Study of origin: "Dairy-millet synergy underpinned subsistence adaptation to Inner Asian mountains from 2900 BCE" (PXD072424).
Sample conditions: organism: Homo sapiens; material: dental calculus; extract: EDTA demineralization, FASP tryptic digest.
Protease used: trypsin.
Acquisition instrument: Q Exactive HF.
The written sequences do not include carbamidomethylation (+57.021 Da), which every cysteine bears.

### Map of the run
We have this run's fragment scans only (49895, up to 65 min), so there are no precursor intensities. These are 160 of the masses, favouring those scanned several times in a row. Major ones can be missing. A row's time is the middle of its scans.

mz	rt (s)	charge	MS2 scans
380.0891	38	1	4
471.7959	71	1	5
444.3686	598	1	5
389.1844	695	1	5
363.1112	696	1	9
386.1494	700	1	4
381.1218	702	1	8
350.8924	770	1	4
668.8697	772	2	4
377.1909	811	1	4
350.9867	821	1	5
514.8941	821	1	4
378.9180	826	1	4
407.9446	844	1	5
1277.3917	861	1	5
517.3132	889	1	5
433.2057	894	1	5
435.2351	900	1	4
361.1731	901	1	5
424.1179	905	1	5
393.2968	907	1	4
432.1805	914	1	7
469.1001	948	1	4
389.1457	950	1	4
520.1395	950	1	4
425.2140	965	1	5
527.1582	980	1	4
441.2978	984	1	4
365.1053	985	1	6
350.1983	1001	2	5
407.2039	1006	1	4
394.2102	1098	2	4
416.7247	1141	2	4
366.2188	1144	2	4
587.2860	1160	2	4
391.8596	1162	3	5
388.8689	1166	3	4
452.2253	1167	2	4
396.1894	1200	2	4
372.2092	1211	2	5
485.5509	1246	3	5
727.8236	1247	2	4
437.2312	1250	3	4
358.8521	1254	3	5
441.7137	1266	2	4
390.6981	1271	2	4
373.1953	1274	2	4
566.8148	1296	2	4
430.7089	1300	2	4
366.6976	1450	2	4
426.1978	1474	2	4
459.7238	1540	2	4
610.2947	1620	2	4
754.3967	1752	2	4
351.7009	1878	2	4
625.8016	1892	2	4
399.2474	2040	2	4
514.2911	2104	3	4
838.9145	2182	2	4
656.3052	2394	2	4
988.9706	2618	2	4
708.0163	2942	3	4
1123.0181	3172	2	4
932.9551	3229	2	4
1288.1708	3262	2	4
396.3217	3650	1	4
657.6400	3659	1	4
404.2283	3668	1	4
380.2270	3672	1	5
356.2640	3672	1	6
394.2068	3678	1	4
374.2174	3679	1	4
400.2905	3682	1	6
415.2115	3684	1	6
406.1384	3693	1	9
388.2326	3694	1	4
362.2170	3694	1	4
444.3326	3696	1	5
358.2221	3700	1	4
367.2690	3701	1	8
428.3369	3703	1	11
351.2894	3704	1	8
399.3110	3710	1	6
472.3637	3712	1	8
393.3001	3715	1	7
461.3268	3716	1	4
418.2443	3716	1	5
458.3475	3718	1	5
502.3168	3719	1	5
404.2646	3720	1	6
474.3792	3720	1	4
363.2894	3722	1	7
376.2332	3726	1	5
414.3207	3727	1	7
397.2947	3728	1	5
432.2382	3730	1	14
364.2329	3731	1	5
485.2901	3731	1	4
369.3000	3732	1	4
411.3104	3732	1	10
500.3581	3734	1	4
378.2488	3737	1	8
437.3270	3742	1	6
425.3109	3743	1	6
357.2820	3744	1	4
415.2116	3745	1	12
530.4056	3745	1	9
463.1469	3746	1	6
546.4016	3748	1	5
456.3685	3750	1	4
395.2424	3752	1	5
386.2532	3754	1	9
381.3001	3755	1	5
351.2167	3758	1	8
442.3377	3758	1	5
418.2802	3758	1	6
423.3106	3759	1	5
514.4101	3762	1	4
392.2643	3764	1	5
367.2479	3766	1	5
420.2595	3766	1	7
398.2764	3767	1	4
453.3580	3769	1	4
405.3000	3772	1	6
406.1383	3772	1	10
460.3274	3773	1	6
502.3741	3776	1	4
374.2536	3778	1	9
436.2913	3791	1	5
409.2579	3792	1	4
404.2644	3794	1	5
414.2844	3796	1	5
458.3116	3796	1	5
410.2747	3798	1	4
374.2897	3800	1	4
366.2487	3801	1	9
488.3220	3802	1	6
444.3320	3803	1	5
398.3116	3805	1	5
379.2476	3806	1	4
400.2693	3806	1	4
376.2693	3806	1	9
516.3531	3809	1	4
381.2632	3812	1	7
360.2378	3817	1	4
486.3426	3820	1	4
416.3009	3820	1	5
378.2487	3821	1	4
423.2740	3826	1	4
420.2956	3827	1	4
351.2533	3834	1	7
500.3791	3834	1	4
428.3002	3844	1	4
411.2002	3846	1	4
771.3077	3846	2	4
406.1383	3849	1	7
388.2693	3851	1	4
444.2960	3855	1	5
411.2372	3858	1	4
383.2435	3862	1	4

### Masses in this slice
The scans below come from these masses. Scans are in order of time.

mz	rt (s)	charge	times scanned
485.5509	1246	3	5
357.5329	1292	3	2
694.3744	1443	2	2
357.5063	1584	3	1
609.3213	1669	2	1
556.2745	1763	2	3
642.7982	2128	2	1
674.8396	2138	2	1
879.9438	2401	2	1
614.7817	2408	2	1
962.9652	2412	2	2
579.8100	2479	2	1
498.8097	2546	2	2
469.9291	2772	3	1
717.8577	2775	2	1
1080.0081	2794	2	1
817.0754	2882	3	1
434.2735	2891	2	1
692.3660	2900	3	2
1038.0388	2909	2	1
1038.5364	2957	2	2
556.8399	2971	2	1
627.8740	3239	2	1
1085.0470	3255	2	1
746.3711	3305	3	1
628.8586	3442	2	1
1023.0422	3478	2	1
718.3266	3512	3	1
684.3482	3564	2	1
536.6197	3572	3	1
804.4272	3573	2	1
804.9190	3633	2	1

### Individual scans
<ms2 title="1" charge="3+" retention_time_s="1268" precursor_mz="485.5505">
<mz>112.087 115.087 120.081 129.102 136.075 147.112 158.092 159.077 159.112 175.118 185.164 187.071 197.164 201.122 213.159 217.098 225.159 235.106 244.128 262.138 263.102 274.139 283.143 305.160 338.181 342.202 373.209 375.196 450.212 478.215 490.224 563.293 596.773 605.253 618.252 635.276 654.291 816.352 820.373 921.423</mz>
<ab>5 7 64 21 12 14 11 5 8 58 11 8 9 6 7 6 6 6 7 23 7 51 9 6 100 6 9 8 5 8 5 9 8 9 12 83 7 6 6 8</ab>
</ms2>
Fragment annotation: 175.118 [y1] | 375.196 [y3] | 490.224 [y4] | 605.253 [y5] | 820.373 [y7] | 921.423 [y8] | 596.773 [y11^2+] | 654.291 [y12^2+] | 263.102 [b2] | 158.092 [y1-17] | 235.106 [a2] | 159.077 [internal-N[Deamidated]A-28] | 187.071 [internal-N[Deamidated]A] | 244.128 [internal-KD] | 112.087 [imm R-17] | 120.081 [imm F]
Peptide: FN[Deamidated]AAETSKDDAER
Probability correct: 0.99

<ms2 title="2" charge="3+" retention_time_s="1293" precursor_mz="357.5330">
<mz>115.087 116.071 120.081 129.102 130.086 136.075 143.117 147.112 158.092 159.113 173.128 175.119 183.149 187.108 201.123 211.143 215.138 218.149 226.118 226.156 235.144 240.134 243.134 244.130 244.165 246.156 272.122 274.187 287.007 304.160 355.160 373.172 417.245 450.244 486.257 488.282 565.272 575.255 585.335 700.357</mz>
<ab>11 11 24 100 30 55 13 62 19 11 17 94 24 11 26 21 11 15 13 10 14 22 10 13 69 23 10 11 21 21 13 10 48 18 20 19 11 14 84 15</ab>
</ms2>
Fragment annotation: 175.119 [y1] | 304.160 [y2] | 417.245 [y3] | 488.282 [y4] | 585.335 [y5] | 700.357 [y6] | 243.134 [b2] | 486.257 [b4] | 158.092 [y1-17] | 215.138 [a2] | 355.160 [internal-EKD-18] | 373.172 [internal-EKD]
Peptide: IEKDPALER
Probability correct: 0.99

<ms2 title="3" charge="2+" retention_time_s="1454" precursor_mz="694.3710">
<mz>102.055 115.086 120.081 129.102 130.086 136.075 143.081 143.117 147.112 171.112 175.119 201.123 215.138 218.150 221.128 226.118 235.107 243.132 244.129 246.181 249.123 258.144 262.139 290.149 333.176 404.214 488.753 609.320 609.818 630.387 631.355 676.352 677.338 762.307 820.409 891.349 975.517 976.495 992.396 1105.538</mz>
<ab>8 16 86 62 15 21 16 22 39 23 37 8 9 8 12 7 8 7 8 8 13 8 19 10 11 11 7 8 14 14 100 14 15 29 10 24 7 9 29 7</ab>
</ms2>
Fragment annotation: 147.112 [y1] | 975.517 [y9] | 609.320 [y11^2+] | 171.112 [b2] | 129.102 [y1-18] | 130.086 [y1-17] | 258.144 [y2-18] | 143.117 [a2] | 102.055 [imm E]
Peptide: AVLEGVNKETAEK
Probability correct: 0.90

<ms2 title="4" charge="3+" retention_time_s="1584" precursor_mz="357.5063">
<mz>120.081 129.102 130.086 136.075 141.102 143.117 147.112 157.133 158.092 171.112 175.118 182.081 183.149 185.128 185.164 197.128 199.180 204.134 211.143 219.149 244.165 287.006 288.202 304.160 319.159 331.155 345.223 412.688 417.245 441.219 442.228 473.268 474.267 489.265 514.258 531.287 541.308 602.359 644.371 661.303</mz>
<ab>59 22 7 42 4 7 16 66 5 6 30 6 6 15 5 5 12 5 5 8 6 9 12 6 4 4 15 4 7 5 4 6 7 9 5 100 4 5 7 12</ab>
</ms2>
Fragment annotation: 175.118 [y1] | 304.160 [y2] | 441.219 [y3] | 661.303 [y5] | 331.155 [y5^2+] | 412.688 [y6^2+] | 158.092 [y1-17] | 219.149 [a2] | 120.081 [imm F] | 136.075 [imm Y]
Peptide: FVYGYHER
Probability correct: 0.90

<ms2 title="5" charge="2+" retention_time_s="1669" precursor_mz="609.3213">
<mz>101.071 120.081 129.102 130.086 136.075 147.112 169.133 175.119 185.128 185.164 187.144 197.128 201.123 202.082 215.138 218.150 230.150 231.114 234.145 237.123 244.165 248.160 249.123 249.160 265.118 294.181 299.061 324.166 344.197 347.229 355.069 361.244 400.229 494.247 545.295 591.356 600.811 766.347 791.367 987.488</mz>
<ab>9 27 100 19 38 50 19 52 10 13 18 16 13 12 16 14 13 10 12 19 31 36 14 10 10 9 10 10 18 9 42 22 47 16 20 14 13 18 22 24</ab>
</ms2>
Fragment annotation: 175.119 [y1] | 400.229 [y4] | 791.367 [y7] | 987.488 [y9] | 494.247 [y9^2+] | 230.150 [b2] | 249.123 [y5-18^2+] | 344.197 [internal-PVF] | 120.081 [imm F]
Peptide: KTPVFEDPAGR isolated at M+1
Probability correct: 0.70
Also possible: another sequence or form, probability 0.30

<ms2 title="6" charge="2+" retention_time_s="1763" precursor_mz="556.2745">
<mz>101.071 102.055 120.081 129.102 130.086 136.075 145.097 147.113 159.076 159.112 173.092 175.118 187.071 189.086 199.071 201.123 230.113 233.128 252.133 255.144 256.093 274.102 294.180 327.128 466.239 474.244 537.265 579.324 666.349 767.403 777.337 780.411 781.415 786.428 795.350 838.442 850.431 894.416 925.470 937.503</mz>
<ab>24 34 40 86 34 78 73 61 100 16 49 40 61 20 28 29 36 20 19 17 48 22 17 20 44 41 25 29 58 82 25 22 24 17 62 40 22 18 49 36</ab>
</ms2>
Fragment annotation: 175.118 [y1] | 466.239 [y4] | 579.324 [y5] | 666.349 [y6] | 767.403 [y7] | 838.442 [y8] | 925.470 [y9] | 187.071 [b2] | 274.102 [b3] | 256.093 [b3-18] | 327.128 [b4-18] | 159.076 [a2] | 145.097 [internal-AT-28] | 173.092 [internal-AT] | 189.086 [internal-TS] | 201.123 [internal-SI] | 230.113 [internal-ASA] | 136.075 [imm Y]
Peptide: DASATSIYGAR
Probability correct: 0.99

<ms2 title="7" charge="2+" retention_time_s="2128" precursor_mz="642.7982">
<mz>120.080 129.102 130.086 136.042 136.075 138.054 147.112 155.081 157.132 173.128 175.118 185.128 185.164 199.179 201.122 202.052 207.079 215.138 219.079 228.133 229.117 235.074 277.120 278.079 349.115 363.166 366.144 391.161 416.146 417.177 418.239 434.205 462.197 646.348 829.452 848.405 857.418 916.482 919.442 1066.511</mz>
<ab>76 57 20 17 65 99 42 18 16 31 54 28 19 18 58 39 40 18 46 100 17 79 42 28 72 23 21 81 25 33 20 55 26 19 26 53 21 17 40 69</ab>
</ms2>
Fragment annotation: 175.118 [y1] | 418.239 [y4] | 646.348 [y6] | 848.405 [y8] | 919.442 [y9] | 1066.511 [y10] | 219.079 [b2] | 366.144 [b3] | 155.081 [b2-64] | 120.080 [imm F]
Peptide: AM[Oxidation]FASDLDAATR
Probability correct: 0.99

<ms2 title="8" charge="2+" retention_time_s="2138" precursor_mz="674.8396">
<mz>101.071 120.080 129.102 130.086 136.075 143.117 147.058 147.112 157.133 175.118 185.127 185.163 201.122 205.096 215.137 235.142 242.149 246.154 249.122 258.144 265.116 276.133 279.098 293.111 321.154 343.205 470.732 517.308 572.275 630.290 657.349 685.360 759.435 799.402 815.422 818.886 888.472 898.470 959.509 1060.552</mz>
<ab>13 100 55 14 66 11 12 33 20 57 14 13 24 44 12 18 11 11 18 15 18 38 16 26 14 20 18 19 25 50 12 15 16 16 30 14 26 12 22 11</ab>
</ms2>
Fragment annotation: 175.118 [y1] | 517.308 [y5] | 759.435 [y7] | 888.472 [y8] | 959.509 [y9] | 1060.552 [y10]
Peptide: GSGSTAEEIATAVR
Probability correct: 0.90

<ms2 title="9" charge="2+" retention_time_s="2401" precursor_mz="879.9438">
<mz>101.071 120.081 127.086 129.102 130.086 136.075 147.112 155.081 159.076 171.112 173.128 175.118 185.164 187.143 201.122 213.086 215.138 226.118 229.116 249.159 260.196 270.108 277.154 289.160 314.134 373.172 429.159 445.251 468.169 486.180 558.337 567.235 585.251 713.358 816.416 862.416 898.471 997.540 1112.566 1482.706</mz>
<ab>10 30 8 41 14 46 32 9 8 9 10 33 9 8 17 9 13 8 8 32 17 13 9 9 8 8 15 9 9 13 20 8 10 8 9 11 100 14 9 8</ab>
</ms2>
Fragment annotation: 175.118 [y1] | 289.160 [y3] | 445.251 [y5] | 558.337 [y6] | 898.471 [y10] | 997.540 [y11] | 1112.566 [y12] | 277.154 [b2] | 713.358 [y8-17] | 249.159 [a2] | 127.086 [internal-GP-28] | 155.081 [internal-GP] | 171.112 [internal-IG] | 201.122 [internal-DI-28] | 226.118 [internal-PAG] | 229.116 [internal-DI] | 101.071 [imm Q] | 136.075 [imm Y]
Peptide: YIGPSQDVPAGDIGVGGR isolated at M+1
Probability correct: 0.75
Also possible: YIGPSQ[Deamidated]DVPAGDIGVGGR, probability 0.10

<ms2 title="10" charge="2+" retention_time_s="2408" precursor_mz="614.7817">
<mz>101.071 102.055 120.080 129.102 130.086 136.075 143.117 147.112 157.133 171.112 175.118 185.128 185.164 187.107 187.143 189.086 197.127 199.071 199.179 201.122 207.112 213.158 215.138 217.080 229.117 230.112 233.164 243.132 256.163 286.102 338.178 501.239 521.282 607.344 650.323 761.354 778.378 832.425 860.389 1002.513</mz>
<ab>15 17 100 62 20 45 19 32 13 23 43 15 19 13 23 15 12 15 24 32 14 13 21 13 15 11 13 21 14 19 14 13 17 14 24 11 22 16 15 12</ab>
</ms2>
Fragment annotation: 175.118 [y1] | 521.282 [y5] | 650.323 [y6] | 778.378 [y7] | 217.080 [b2] | 761.354 [y7-17] | 199.071 [b2-18] | 286.102 [b3-18] | 189.086 [a2] | 101.071 [imm Q] | 102.055 [imm E] | 120.080 [imm F]
Peptide: DTSFQEFAAGR
Probability correct: 0.99

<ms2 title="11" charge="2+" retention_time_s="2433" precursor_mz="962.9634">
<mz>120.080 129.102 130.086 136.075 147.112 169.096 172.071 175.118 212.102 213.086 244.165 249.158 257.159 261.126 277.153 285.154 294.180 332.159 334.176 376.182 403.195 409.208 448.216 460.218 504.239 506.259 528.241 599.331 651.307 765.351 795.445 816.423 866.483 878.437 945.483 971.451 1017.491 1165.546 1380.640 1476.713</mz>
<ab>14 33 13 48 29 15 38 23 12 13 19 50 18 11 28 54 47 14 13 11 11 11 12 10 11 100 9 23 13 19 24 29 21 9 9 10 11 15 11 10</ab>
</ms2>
Fragment annotation: 147.112 [y1] | 294.180 [y2] | 409.208 [y3] | 506.259 [y4] | 816.423 [y7] | 1017.491 [y9] | 1476.713 [y13] | 277.153 [b2] | 334.176 [b3] | 448.216 [b4] | 129.102 [y1-18] | 130.086 [y1-17] | 528.241 [b5-17] | 249.158 [a2] | 169.096 [internal-PA] | 172.071 [internal-GN] | 212.102 [internal-NP] | 213.086 [internal-PD] | 285.154 [internal-LGN] | 332.159 [internal-PAY] | 460.218 [internal-PAYQ] | 120.080 [imm F] | 136.075 [imm Y]
Peptide: YLGNPAYQSNPNVPDFK isolated at M+1
Probability correct: 0.85
Also possible: YLGNPAYQ[Deamidated]SNPNVPDFK, probability 0.10

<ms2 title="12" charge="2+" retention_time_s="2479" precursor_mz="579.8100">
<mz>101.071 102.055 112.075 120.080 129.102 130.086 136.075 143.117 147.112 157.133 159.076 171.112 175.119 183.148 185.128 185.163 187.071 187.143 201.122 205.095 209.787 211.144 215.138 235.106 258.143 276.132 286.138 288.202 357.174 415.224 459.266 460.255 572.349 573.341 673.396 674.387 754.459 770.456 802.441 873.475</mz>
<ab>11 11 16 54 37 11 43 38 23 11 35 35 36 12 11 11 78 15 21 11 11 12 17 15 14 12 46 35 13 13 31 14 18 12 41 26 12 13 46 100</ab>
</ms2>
Fragment annotation: 175.119 [y1] | 288.202 [y2] | 459.266 [y4] | 572.349 [y5] | 673.396 [y6] | 802.441 [y7] | 873.475 [y8] | 187.071 [b2] | 286.138 [b3] | 357.174 [b4] | 159.076 [a2] | 258.143 [a3] | 143.117 [internal-AV-28] | 171.112 [internal-AV] | 187.143 [internal-TI-28] | 215.138 [internal-TI]
Peptide: DAVAQ[Deamidated]TIGNLR
Probability correct: 0.95

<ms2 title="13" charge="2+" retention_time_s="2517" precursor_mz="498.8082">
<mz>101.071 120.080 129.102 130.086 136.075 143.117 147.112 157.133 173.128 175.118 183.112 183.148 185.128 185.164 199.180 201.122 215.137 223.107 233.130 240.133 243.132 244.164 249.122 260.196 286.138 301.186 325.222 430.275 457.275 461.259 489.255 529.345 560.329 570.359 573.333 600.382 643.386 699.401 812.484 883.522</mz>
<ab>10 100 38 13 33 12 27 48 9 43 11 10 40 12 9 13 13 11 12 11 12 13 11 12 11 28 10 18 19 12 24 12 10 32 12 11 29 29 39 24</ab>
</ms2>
Fragment annotation: 147.112 [y1] | 244.164 [y2] | 301.186 [y3] | 457.275 [y5] | 570.359 [y6] | 699.401 [y7] | 812.484 [y8] | 883.522 [y9] | 185.128 [b2] | 129.102 [y1-18] | 130.086 [y1-17] | 157.133 [a2]
Peptide: LALEIGVGPK
Probability correct: 0.99

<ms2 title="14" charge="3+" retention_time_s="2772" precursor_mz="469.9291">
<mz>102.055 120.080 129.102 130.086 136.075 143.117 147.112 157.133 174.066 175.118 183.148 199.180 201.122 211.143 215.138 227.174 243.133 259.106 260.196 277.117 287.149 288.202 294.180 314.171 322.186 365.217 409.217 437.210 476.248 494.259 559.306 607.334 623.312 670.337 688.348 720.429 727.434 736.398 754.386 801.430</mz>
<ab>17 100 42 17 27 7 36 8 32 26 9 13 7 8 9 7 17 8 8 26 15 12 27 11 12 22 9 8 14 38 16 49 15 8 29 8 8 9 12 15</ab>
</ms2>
Fragment annotation: 147.112 [y1] | 294.180 [y2] | 365.217 [y3] | 494.259 [y4] | 720.429 [y6] | 559.306 [b5] | 688.348 [b6] | 801.430 [b7] | 129.102 [y1-18] | 130.086 [y1-17] | 476.248 [y4-18] | 670.337 [b6-18] | 199.180 [internal-LI-28] | 215.138 [internal-LT] | 227.174 [internal-LI] | 243.133 [internal-EL] | 314.171 [internal-IEA] | 102.055 [imm E] | 120.080 [imm F]
Peptide: KLTTDELIEAFK
Probability correct: 0.99

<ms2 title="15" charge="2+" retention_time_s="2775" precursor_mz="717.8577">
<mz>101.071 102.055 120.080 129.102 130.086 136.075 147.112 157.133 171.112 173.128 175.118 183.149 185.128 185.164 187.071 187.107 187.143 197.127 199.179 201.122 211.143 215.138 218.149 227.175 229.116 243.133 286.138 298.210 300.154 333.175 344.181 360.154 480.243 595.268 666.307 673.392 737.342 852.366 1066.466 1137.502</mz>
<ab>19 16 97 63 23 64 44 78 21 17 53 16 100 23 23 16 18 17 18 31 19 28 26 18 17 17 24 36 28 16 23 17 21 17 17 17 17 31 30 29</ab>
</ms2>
Fragment annotation: 147.112 [y1] | 218.149 [y2] | 333.175 [y3] | 480.243 [y4] | 595.268 [y5] | 666.307 [y6] | 737.342 [y7] | 852.366 [y8] | 1066.466 [y10] | 1137.502 [y11] | 185.128 [b2] | 298.210 [b3] | 129.102 [y1-18] | 130.086 [y1-17] | 201.122 [y2-17] | 157.133 [a2] | 187.071 [internal-AN[Deamidated]] | 199.179 [internal-LL-28] | 227.175 [internal-LL] | 286.138 [internal-AN[Deamidated]V] | 300.154 [internal-LAN[Deamidated]] | 120.080 [imm F]
Peptide: ALLAN[Deamidated]VN[Deamidated]AADFDAK
Probability correct: 0.98

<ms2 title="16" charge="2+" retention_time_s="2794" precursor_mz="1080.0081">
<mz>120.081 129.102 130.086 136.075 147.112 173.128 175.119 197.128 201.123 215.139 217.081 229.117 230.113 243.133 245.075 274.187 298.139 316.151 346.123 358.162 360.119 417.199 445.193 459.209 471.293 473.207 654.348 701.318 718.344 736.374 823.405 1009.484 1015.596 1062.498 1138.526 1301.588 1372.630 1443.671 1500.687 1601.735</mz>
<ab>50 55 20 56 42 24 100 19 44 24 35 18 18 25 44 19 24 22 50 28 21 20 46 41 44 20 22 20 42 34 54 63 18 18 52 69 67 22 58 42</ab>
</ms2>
Fragment annotation: 175.119 [y1] | 274.187 [y2] | 217.081 [b2] | 346.123 [b3] | 459.209 [b4] | 358.162 [internal-DEL] | 120.081 [imm F] | 136.075 [imm Y]
Peptide: TDELTGWSFEWGAQNYVR
Probability correct: 0.40
Also possible: another sequence or form, probability 0.60

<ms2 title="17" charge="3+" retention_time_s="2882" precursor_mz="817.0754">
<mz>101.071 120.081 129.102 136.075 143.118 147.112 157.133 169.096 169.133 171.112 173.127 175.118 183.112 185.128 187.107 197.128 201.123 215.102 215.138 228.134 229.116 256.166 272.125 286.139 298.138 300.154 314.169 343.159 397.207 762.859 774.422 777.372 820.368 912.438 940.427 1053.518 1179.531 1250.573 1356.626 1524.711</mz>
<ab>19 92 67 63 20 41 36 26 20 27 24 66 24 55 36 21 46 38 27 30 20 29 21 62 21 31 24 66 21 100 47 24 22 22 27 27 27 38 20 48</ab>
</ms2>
Fragment annotation: 147.112 [y1] | 215.102 [b2] | 129.102 [y1-18] | 298.138 [b3-18] | 397.207 [b4-18] | 187.107 [a2] | 101.071 [imm Q] | 120.081 [imm F]
Peptide: DVTVEGSNEFAPVQNLTGSAVGQK isolated at M+2
Probability correct: 0.35
Also possible: another sequence or form, probability 0.65

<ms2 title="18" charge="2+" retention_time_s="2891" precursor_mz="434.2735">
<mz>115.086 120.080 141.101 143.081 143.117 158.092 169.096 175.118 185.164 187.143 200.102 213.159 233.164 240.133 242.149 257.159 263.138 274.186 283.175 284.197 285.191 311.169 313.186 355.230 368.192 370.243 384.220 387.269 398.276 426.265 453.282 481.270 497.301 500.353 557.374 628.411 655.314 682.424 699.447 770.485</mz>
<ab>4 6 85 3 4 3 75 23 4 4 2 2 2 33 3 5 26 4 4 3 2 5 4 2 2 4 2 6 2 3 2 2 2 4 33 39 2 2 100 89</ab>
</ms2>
Fragment annotation: 175.118 [y1] | 274.186 [y2] | 387.269 [y3] | 500.353 [y4] | 557.374 [y5] | 628.411 [y6] | 699.447 [y7] | 770.485 [y8] | 169.096 [b2] | 240.133 [b3] | 311.169 [b4] | 368.192 [b5] | 481.270 [b6] | 158.092 [y1-17] | 257.159 [y2-17] | 370.243 [y3-17] | 682.424 [y7-17] | 141.101 [a2] | 283.175 [a4] | 453.282 [a6] | 115.086 [internal-AA-28] | 143.081 [internal-AA] | 185.164 [internal-LV-28] | 200.102 [internal-AAG] | 213.159 [internal-LV] | 242.149 [internal-AGL] | 284.197 [internal-GLL] | 313.186 [internal-AAGL] | 355.230 [internal-AGLL]
Peptide: PAAAGLLVR
Probability correct: 0.99

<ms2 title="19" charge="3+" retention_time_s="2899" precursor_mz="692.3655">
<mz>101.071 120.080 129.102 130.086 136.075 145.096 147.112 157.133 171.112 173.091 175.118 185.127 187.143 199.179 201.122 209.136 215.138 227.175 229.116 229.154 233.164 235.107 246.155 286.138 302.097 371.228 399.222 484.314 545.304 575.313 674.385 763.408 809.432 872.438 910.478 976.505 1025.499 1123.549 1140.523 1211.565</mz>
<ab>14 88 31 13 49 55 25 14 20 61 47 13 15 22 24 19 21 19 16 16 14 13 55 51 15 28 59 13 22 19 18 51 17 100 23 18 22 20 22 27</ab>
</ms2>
Fragment annotation: 175.118 [y1] | 246.155 [y2] | 575.313 [y5] | 674.385 [y6] | 976.505 [y10] | 215.138 [b2] | 187.143 [a2] | 371.228 [internal-GTVL] | 101.071 [imm Q] | 120.080 [imm F]
Peptide: ITGLPDNQIFGSGTVLDTAR
Probability correct: 0.80
Also possible: another sequence or form, probability 0.20

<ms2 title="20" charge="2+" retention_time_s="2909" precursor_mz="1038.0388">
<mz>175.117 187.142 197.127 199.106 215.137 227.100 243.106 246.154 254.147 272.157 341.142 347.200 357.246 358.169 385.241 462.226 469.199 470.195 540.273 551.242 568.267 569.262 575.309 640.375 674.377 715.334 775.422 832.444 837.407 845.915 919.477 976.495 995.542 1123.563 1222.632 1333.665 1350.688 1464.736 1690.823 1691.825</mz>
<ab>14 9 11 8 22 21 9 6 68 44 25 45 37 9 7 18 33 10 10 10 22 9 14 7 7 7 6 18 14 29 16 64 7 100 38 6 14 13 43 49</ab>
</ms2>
Fragment annotation: 175.117 [y1] | 246.154 [y2] | 347.200 [y3] | 462.226 [y4] | 575.309 [y5] | 674.377 [y6] | 775.422 [y7] | 832.444 [y8] | 919.477 [y9] | 976.495 [y10] | 1123.563 [y11] | 1690.823 [y16] | 845.915 [y16^2+] | 215.137 [b2] | 272.157 [b3] | 385.241 [b4] | 837.407 [y16-17^2+] | 197.127 [b2-18] | 254.147 [b3-18] | 187.142 [a2] | 357.246 [a4] | 243.106 [internal-NQ] | 568.267 [internal-PDNQI] | 715.334 [internal-PDNQIF] | 1691.825 [y16 iso1]
Peptide: ITGLPDNQIFGSGTVLDTAR
Probability correct: 0.90
Also possible: ITGLPDQNIFGSGTVLDTAR, probability 0.10

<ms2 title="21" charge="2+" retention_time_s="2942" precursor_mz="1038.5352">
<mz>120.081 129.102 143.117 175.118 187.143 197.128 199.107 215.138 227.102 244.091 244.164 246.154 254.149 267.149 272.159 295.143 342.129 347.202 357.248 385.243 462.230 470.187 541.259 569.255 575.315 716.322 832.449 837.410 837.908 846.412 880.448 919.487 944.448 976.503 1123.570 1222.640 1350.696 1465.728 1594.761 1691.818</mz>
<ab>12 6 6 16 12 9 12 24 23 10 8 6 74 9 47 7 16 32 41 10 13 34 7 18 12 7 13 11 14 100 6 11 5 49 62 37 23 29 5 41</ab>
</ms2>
Relative to scan 20, the neutral mass is about 0.99 Da heavier. The peaks in common include that scan's y2, y3, y4, y5, y8, y9, y10 and y11. Shifted by that mass, divided by the ion's charge: scan 20's y16 to 1691.818, y16^2+ to 846.412.
Fragment annotation: 175.118 [y1] | 246.154 [y2] | 347.202 [y3] | 462.230 [y4] | 575.315 [y5] | 832.449 [y8] | 919.487 [y9] | 976.503 [y10] | 1123.570 [y11] | 1594.761 [y15] | 1691.818 [y16] | 846.412 [y16^2+] | 215.138 [b2] | 272.159 [b3] | 385.243 [b4] | 837.410 [y16-18^2+] | 197.128 [b2-18] | 254.149 [b3-18] | 187.143 [a2] | 244.164 [a3] | 357.248 [a4] | 244.091 [internal-N[Deamidated]Q] | 569.255 [internal-PDN[Deamidated]QI] | 716.322 [internal-PDN[Deamidated]QIF] | 120.081 [imm F] | 837.908 [y16-18^2+ iso1]
Peptide: ITGLPDN[Deamidated]QIFGSGTVLDTAR
Probability correct: 0.75
Also possible: ITGLPDNQ[Deamidated]IFGSGTVLDTAR, probability 0.25

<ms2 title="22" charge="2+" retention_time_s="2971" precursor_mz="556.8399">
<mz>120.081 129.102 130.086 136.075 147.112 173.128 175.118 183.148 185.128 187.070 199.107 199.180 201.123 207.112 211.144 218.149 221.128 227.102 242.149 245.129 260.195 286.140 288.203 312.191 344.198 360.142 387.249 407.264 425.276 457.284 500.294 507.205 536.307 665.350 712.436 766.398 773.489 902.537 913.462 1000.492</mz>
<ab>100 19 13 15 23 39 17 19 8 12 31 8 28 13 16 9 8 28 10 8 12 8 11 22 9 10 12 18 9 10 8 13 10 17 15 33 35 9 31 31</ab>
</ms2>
Fragment annotation: 147.112 [y1] | 218.149 [y2] | 773.489 [y7] | 387.249 [y7^2+] | 902.537 [y8] | 500.294 [y9^2+] | 211.144 [b2] | 129.102 [y1-18] | 130.086 [y1-17] | 201.123 [y2-17] | 183.148 [a2] | 312.191 [a3] | 344.198 [internal-PFV] | 120.081 [imm F]
Peptide: LPEPFVLVAK
Probability correct: 0.99

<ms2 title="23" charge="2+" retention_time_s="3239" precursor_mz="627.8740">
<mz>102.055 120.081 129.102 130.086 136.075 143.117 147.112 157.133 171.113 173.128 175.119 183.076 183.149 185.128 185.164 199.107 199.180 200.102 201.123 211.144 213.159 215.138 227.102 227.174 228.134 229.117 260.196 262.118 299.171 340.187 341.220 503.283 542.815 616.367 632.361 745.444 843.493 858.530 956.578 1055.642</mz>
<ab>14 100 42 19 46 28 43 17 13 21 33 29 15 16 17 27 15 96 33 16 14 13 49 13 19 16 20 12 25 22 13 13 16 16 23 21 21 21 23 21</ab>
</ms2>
Fragment annotation: 147.112 [y1] | 260.196 [y2] | 503.283 [y4] | 616.367 [y5] | 843.493 [y7] | 956.578 [y8] | 1055.642 [y9] | 200.102 [b2] | 299.171 [b3] | 129.102 [y1-18] | 130.086 [y1-17] | 183.076 [b2-17] | 341.220 [internal-QVL]
Peptide: AQVLNLLQDLK
Probability correct: 0.99

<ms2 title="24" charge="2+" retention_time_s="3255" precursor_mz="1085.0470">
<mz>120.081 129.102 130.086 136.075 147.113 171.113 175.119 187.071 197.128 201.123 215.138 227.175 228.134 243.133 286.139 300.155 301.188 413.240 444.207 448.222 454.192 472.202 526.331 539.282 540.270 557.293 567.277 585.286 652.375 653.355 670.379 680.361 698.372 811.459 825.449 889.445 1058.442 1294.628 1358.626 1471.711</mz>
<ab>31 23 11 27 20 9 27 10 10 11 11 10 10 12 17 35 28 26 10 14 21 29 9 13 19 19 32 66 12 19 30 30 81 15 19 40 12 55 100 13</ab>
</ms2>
Fragment annotation: 147.113 [y1] | 301.188 [y3] | 448.222 [y4] | 889.445 [y9] | 1358.626 [y13] | 1471.711 [y14] | 286.139 [b3] | 472.202 [b5] | 585.286 [b6] | 698.372 [b7] | 811.459 [b8] | 129.102 [y1-18] | 130.086 [y1-17] | 825.449 [y9-64] | 1294.628 [y13-64] | 454.192 [b5-18] | 567.277 [b6-18] | 680.361 [b7-18] | 444.207 [a5] | 557.293 [a6] | 670.379 [a7] | 171.113 [internal-GI] | 187.071 [internal-GE] | 201.123 [internal-SI] | 215.138 [internal-EL-28] | 227.175 [internal-LI] | 228.134 [internal-GIG] | 243.133 [internal-EL] | 300.155 [internal-IGE] | 413.240 [internal-IGEL]
Peptide: N[Deamidated]GIGELIIPENEPGSSIM[Oxidation]PGK
Probability correct: 0.65
Also possible: N[Deamidated]GIGELIIPENEPGSSIMP[Oxidation]GK, probability 0.20; another sequence or form, probability 0.15

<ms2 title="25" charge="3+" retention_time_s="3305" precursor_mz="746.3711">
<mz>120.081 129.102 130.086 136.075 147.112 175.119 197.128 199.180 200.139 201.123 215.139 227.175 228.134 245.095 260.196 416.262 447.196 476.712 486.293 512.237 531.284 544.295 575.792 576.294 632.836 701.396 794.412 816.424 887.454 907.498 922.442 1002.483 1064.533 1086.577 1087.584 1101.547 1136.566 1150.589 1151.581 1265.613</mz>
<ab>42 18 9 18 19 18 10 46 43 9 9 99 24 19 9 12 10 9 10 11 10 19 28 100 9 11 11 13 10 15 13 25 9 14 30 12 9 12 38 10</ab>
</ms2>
Fragment annotation: 447.196 [y3] | 922.442 [y7] | 1136.566 [y9] | 1265.613 [y10] | 1101.547 [b9] | 816.424 [y13-17^2+] | 887.454 [b15-17^2+] | 120.081 [imm F] | 136.075 [imm Y]
Peptide: MSQLERNIETIINTFHQY
Probability correct: 0.60
Also possible: another sequence or form, probability 0.40

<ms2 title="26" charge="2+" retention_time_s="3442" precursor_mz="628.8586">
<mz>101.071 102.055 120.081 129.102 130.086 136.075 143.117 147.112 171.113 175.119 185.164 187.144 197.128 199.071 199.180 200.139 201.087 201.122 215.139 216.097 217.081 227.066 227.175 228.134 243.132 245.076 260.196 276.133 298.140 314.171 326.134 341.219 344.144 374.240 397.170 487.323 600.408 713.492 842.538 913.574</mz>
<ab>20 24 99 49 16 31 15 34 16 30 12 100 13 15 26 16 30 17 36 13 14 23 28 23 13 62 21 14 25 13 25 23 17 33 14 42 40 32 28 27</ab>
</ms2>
Fragment annotation: 147.112 [y1] | 260.196 [y2] | 374.240 [y3] | 487.323 [y4] | 600.408 [y5] | 713.492 [y6] | 842.538 [y7] | 913.574 [y8] | 245.076 [b2] | 344.144 [b3] | 129.102 [y1-18] | 130.086 [y1-17] | 227.066 [b2-18] | 326.134 [b3-18] | 397.170 [b4-18] | 102.055 [a1] | 217.081 [a2] | 143.117 [internal-VA-28] | 171.113 [internal-VA] | 199.180 [internal-II-28] | 200.139 [internal-LN-28] | 201.087 [internal-AQ[Deamidated]] | 215.139 [internal-Q[Deamidated]I-28] | 227.175 [internal-II] | 228.134 [internal-LN] | 243.132 [internal-Q[Deamidated]I] | 314.171 [internal-AQ[Deamidated]I] | 341.219 [internal-ILN]
Peptide: EDVAQ[Deamidated]IILNIK
Probability correct: 0.99

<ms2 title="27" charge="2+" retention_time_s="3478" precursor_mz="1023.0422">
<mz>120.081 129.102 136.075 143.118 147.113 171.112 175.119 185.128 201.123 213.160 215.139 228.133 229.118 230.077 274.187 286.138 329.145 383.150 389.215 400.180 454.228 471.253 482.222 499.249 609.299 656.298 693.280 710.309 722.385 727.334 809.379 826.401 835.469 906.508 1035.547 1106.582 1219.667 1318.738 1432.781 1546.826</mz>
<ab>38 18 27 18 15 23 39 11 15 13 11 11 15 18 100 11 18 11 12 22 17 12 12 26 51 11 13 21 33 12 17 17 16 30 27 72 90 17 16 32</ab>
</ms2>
Fragment annotation: 175.119 [y1] | 274.187 [y2] | 389.215 [y3] | 609.299 [y5] | 722.385 [y6] | 835.469 [y7] | 906.508 [y8] | 1035.547 [y9] | 1106.582 [y10] | 1219.667 [y11] | 1318.738 [y12] | 1432.781 [y13] | 1546.826 [y14] | 171.112 [b2] | 286.138 [b3] | 400.180 [b4] | 499.249 [b5] | 727.334 [b7] | 826.401 [b8] | 383.150 [b4-17] | 482.222 [b5-17] | 710.309 [b7-17] | 809.379 [b8-17] | 143.118 [a2] | 471.253 [a5] | 185.128 [internal-IA] | 213.160 [internal-VI] | 230.077 [internal-DN] | 329.145 [internal-VDN] | 136.075 [imm Y]
Peptide: AVDNVNNVIAEALIGYDVR
Probability correct: 0.99

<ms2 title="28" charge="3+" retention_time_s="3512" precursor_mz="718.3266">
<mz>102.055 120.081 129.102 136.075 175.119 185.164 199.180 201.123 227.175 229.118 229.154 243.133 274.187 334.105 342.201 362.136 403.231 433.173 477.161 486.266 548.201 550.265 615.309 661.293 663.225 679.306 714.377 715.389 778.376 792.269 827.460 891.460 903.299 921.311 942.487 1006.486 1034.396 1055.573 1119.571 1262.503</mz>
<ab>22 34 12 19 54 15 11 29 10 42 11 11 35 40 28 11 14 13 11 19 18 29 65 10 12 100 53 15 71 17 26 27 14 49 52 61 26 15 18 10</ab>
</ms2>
Fragment annotation: no ion series assigned
Peptide: unknown

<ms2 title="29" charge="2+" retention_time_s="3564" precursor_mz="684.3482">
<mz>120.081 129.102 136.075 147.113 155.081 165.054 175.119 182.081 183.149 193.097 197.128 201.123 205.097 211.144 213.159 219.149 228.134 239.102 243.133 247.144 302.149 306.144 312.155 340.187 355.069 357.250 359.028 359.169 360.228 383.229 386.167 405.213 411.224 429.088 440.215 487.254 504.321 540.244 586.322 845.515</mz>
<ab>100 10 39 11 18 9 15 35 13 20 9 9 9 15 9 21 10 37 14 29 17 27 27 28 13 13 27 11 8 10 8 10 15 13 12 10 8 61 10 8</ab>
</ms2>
Fragment annotation: 182.081 [y1] | 239.102 [y2] | 386.167 [y3] | 540.244 [y5] | 247.144 [b2] | 360.228 [b3] | 586.322 [b5] | 219.149 [a2] | 155.081 [internal-PG] | 183.149 [internal-PL-28] | 205.097 [internal-GF] | 211.144 [internal-PL] | 213.159 [internal-VL] | 243.133 [internal-LE] | 302.149 [internal-PGF] | 340.187 [internal-LEP] | 359.169 [internal-PGFG] | 120.081 [imm F] | 136.075 [imm Y]
Peptide: FVLEPLEPGFGY
Probability correct: 0.99

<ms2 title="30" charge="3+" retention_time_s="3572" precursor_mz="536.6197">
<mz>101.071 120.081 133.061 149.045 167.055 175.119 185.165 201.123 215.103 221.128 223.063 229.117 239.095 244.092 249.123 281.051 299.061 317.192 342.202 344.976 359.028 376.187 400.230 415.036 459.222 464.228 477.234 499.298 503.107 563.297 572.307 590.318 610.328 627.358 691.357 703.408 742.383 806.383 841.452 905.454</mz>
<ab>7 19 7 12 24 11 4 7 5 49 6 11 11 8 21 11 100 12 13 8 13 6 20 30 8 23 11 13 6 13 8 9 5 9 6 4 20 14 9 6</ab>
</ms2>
Fragment annotation: 175.119 [y1] | 317.192 [y3] | 464.228 [y4] | 563.297 [y5] | 691.357 [y6] | 806.383 [y7] | 905.454 [y8] | 249.123 [b2] | 477.234 [b4] | 590.318 [b5] | 703.408 [b6] | 400.230 [y4-64] | 499.298 [y5-64] | 627.358 [y6-64] | 742.383 [y7-64] | 841.452 [y8-64] | 459.222 [b4-18] | 572.307 [b5-18] | 221.128 [a2] | 342.202 [internal-LDL] | 376.187 [internal-FLD] | 101.071 [imm Q] | 120.081 [imm F]
Peptide: TFLDLLVDQVM[Oxidation]AAR
Probability correct: 0.99

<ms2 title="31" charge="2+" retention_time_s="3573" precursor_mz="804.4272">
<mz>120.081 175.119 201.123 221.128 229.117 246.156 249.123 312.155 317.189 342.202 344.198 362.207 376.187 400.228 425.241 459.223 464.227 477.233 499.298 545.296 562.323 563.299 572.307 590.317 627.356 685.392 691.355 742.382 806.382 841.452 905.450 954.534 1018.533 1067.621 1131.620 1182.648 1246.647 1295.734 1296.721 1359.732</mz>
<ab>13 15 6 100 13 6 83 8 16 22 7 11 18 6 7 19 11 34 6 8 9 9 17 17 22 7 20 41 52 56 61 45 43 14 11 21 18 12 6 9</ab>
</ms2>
Same neutral mass as scan 30, in a different charge state and at about the same time. Recurring here: scan 30's b5, y1, y3, y4, y5, y6, y7 and y8.
Fragment annotation: 175.119 [y1] | 246.156 [y2] | 317.189 [y3] | 464.227 [y4] | 563.299 [y5] | 691.355 [y6] | 806.382 [y7] | 905.450 [y8] | 1018.533 [y9] | 1131.620 [y10] | 1246.647 [y11] | 1359.732 [y12] | 249.123 [b2] | 362.207 [b3] | 477.233 [b4] | 590.317 [b5] | 400.228 [y4-64] | 499.298 [y5-64] | 627.356 [y6-64] | 742.382 [y7-64] | 841.452 [y8-64] | 954.534 [y9-64] | 1067.621 [y10-64] | 1182.648 [y11-64] | 1295.734 [y12-64] | 344.198 [b3-18] | 459.223 [b4-18] | 572.307 [b5-18] | 685.392 [b6-18] | 221.128 [a2] | 562.323 [a5] | 201.123 [internal-LD-28] | 229.117 [internal-LD] | 342.202 [internal-LDL] | 376.187 [internal-FLD] | 120.081 [imm F]
Peptide: TFLDLLVDQVM[Oxidation]AAR
Probability correct: 0.99

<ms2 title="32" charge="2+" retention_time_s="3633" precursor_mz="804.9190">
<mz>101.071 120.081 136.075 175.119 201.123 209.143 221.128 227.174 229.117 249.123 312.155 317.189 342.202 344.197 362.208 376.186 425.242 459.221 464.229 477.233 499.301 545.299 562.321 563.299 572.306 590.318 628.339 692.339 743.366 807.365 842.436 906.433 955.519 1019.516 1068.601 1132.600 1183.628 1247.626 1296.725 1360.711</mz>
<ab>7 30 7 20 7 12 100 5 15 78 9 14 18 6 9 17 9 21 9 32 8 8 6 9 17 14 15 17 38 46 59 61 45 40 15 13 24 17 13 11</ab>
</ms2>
Compared with scan 31, the neutral mass is about 0.98 Da heavier. The peaks in common include that scan's b2, b3, b4, b5, y1, y3, y4 and y5. Shifted by that mass: that scan's y6 to 692.339, y7 to 807.365, y8 to 906.433, y9 to 1019.516, y10 to 1132.600.
Fragment annotation: 175.119 [y1] | 317.189 [y3] | 464.229 [y4] | 563.299 [y5] | 692.339 [y6] | 807.365 [y7] | 906.433 [y8] | 1019.516 [y9] | 1132.600 [y10] | 1247.626 [y11] | 1360.711 [y12] | 249.123 [b2] | 362.208 [b3] | 477.233 [b4] | 590.318 [b5] | 499.301 [y5-64] | 628.339 [y6-64] | 743.366 [y7-64] | 842.436 [y8-64] | 955.519 [y9-64] | 1068.601 [y10-64] | 1183.628 [y11-64] | 344.197 [b3-18] | 459.221 [b4-18] | 572.306 [b5-18] | 221.128 [a2] | 562.321 [a5] | 201.123 [internal-LD-28] | 227.174 [internal-LL] | 229.117 [internal-LD] | 342.202 [internal-LDL] | 376.186 [internal-FLD] | 120.081 [imm F]
Peptide: TFLDLLVDQ[Deamidated]VM[Oxidation]AAR
Probability correct: 0.99

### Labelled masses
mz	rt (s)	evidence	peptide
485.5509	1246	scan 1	FN[Deamidated]AAETSKDDAER
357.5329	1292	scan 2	IEKDPALER
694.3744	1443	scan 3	AVLEGVNKETAEK
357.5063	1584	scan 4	FVYGYHER
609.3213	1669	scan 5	KTPVFEDPAGR isolated at M+1 (uncertain)
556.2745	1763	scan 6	DASATSIYGAR
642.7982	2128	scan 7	AM[Oxidation]FASDLDAATR
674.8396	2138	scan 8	GSGSTAEEIATAVR
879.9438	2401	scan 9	YIGPSQDVPAGDIGVGGR isolated at M+1 (uncertain)
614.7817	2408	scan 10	DTSFQEFAAGR
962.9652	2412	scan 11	YLGNPAYQSNPNVPDFK isolated at M+1
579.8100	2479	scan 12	DAVAQ[Deamidated]TIGNLR
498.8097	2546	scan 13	LALEIGVGPK
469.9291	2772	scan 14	KLTTDELIEAFK
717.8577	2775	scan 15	ALLAN[Deamidated]VN[Deamidated]AADFDAK
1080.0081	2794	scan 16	TDELTGWSFEWGAQNYVR (only a guess)
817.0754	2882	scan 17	DVTVEGSNEFAPVQNLTGSAVGQK isolated at M+2 (only a guess)
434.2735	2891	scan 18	PAAAGLLVR
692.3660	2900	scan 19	ITGLPDNQIFGSGTVLDTAR (uncertain)
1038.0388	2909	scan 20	ITGLPDNQIFGSGTVLDTAR
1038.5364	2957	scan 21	ITGLPDN[Deamidated]QIFGSGTVLDTAR (site uncertain)
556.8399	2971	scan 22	LPEPFVLVAK
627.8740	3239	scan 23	AQVLNLLQDLK
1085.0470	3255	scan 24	N[Deamidated]GIGELIIPENEPGSSIM[Oxidation]PGK (site uncertain)
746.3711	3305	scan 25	MSQLERNIETIINTFHQY (uncertain)
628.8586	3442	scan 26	EDVAQ[Deamidated]IILNIK
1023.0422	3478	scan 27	AVDNVNNVIAEALIGYDVR
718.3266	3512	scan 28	unlabelled
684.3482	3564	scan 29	FVLEPLEPGFGY
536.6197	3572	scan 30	TFLDLLVDQVM[Oxidation]AAR
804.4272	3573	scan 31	TFLDLLVDQVM[Oxidation]AAR
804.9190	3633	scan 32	TFLDLLVDQ[Deamidated]VM[Oxidation]AAR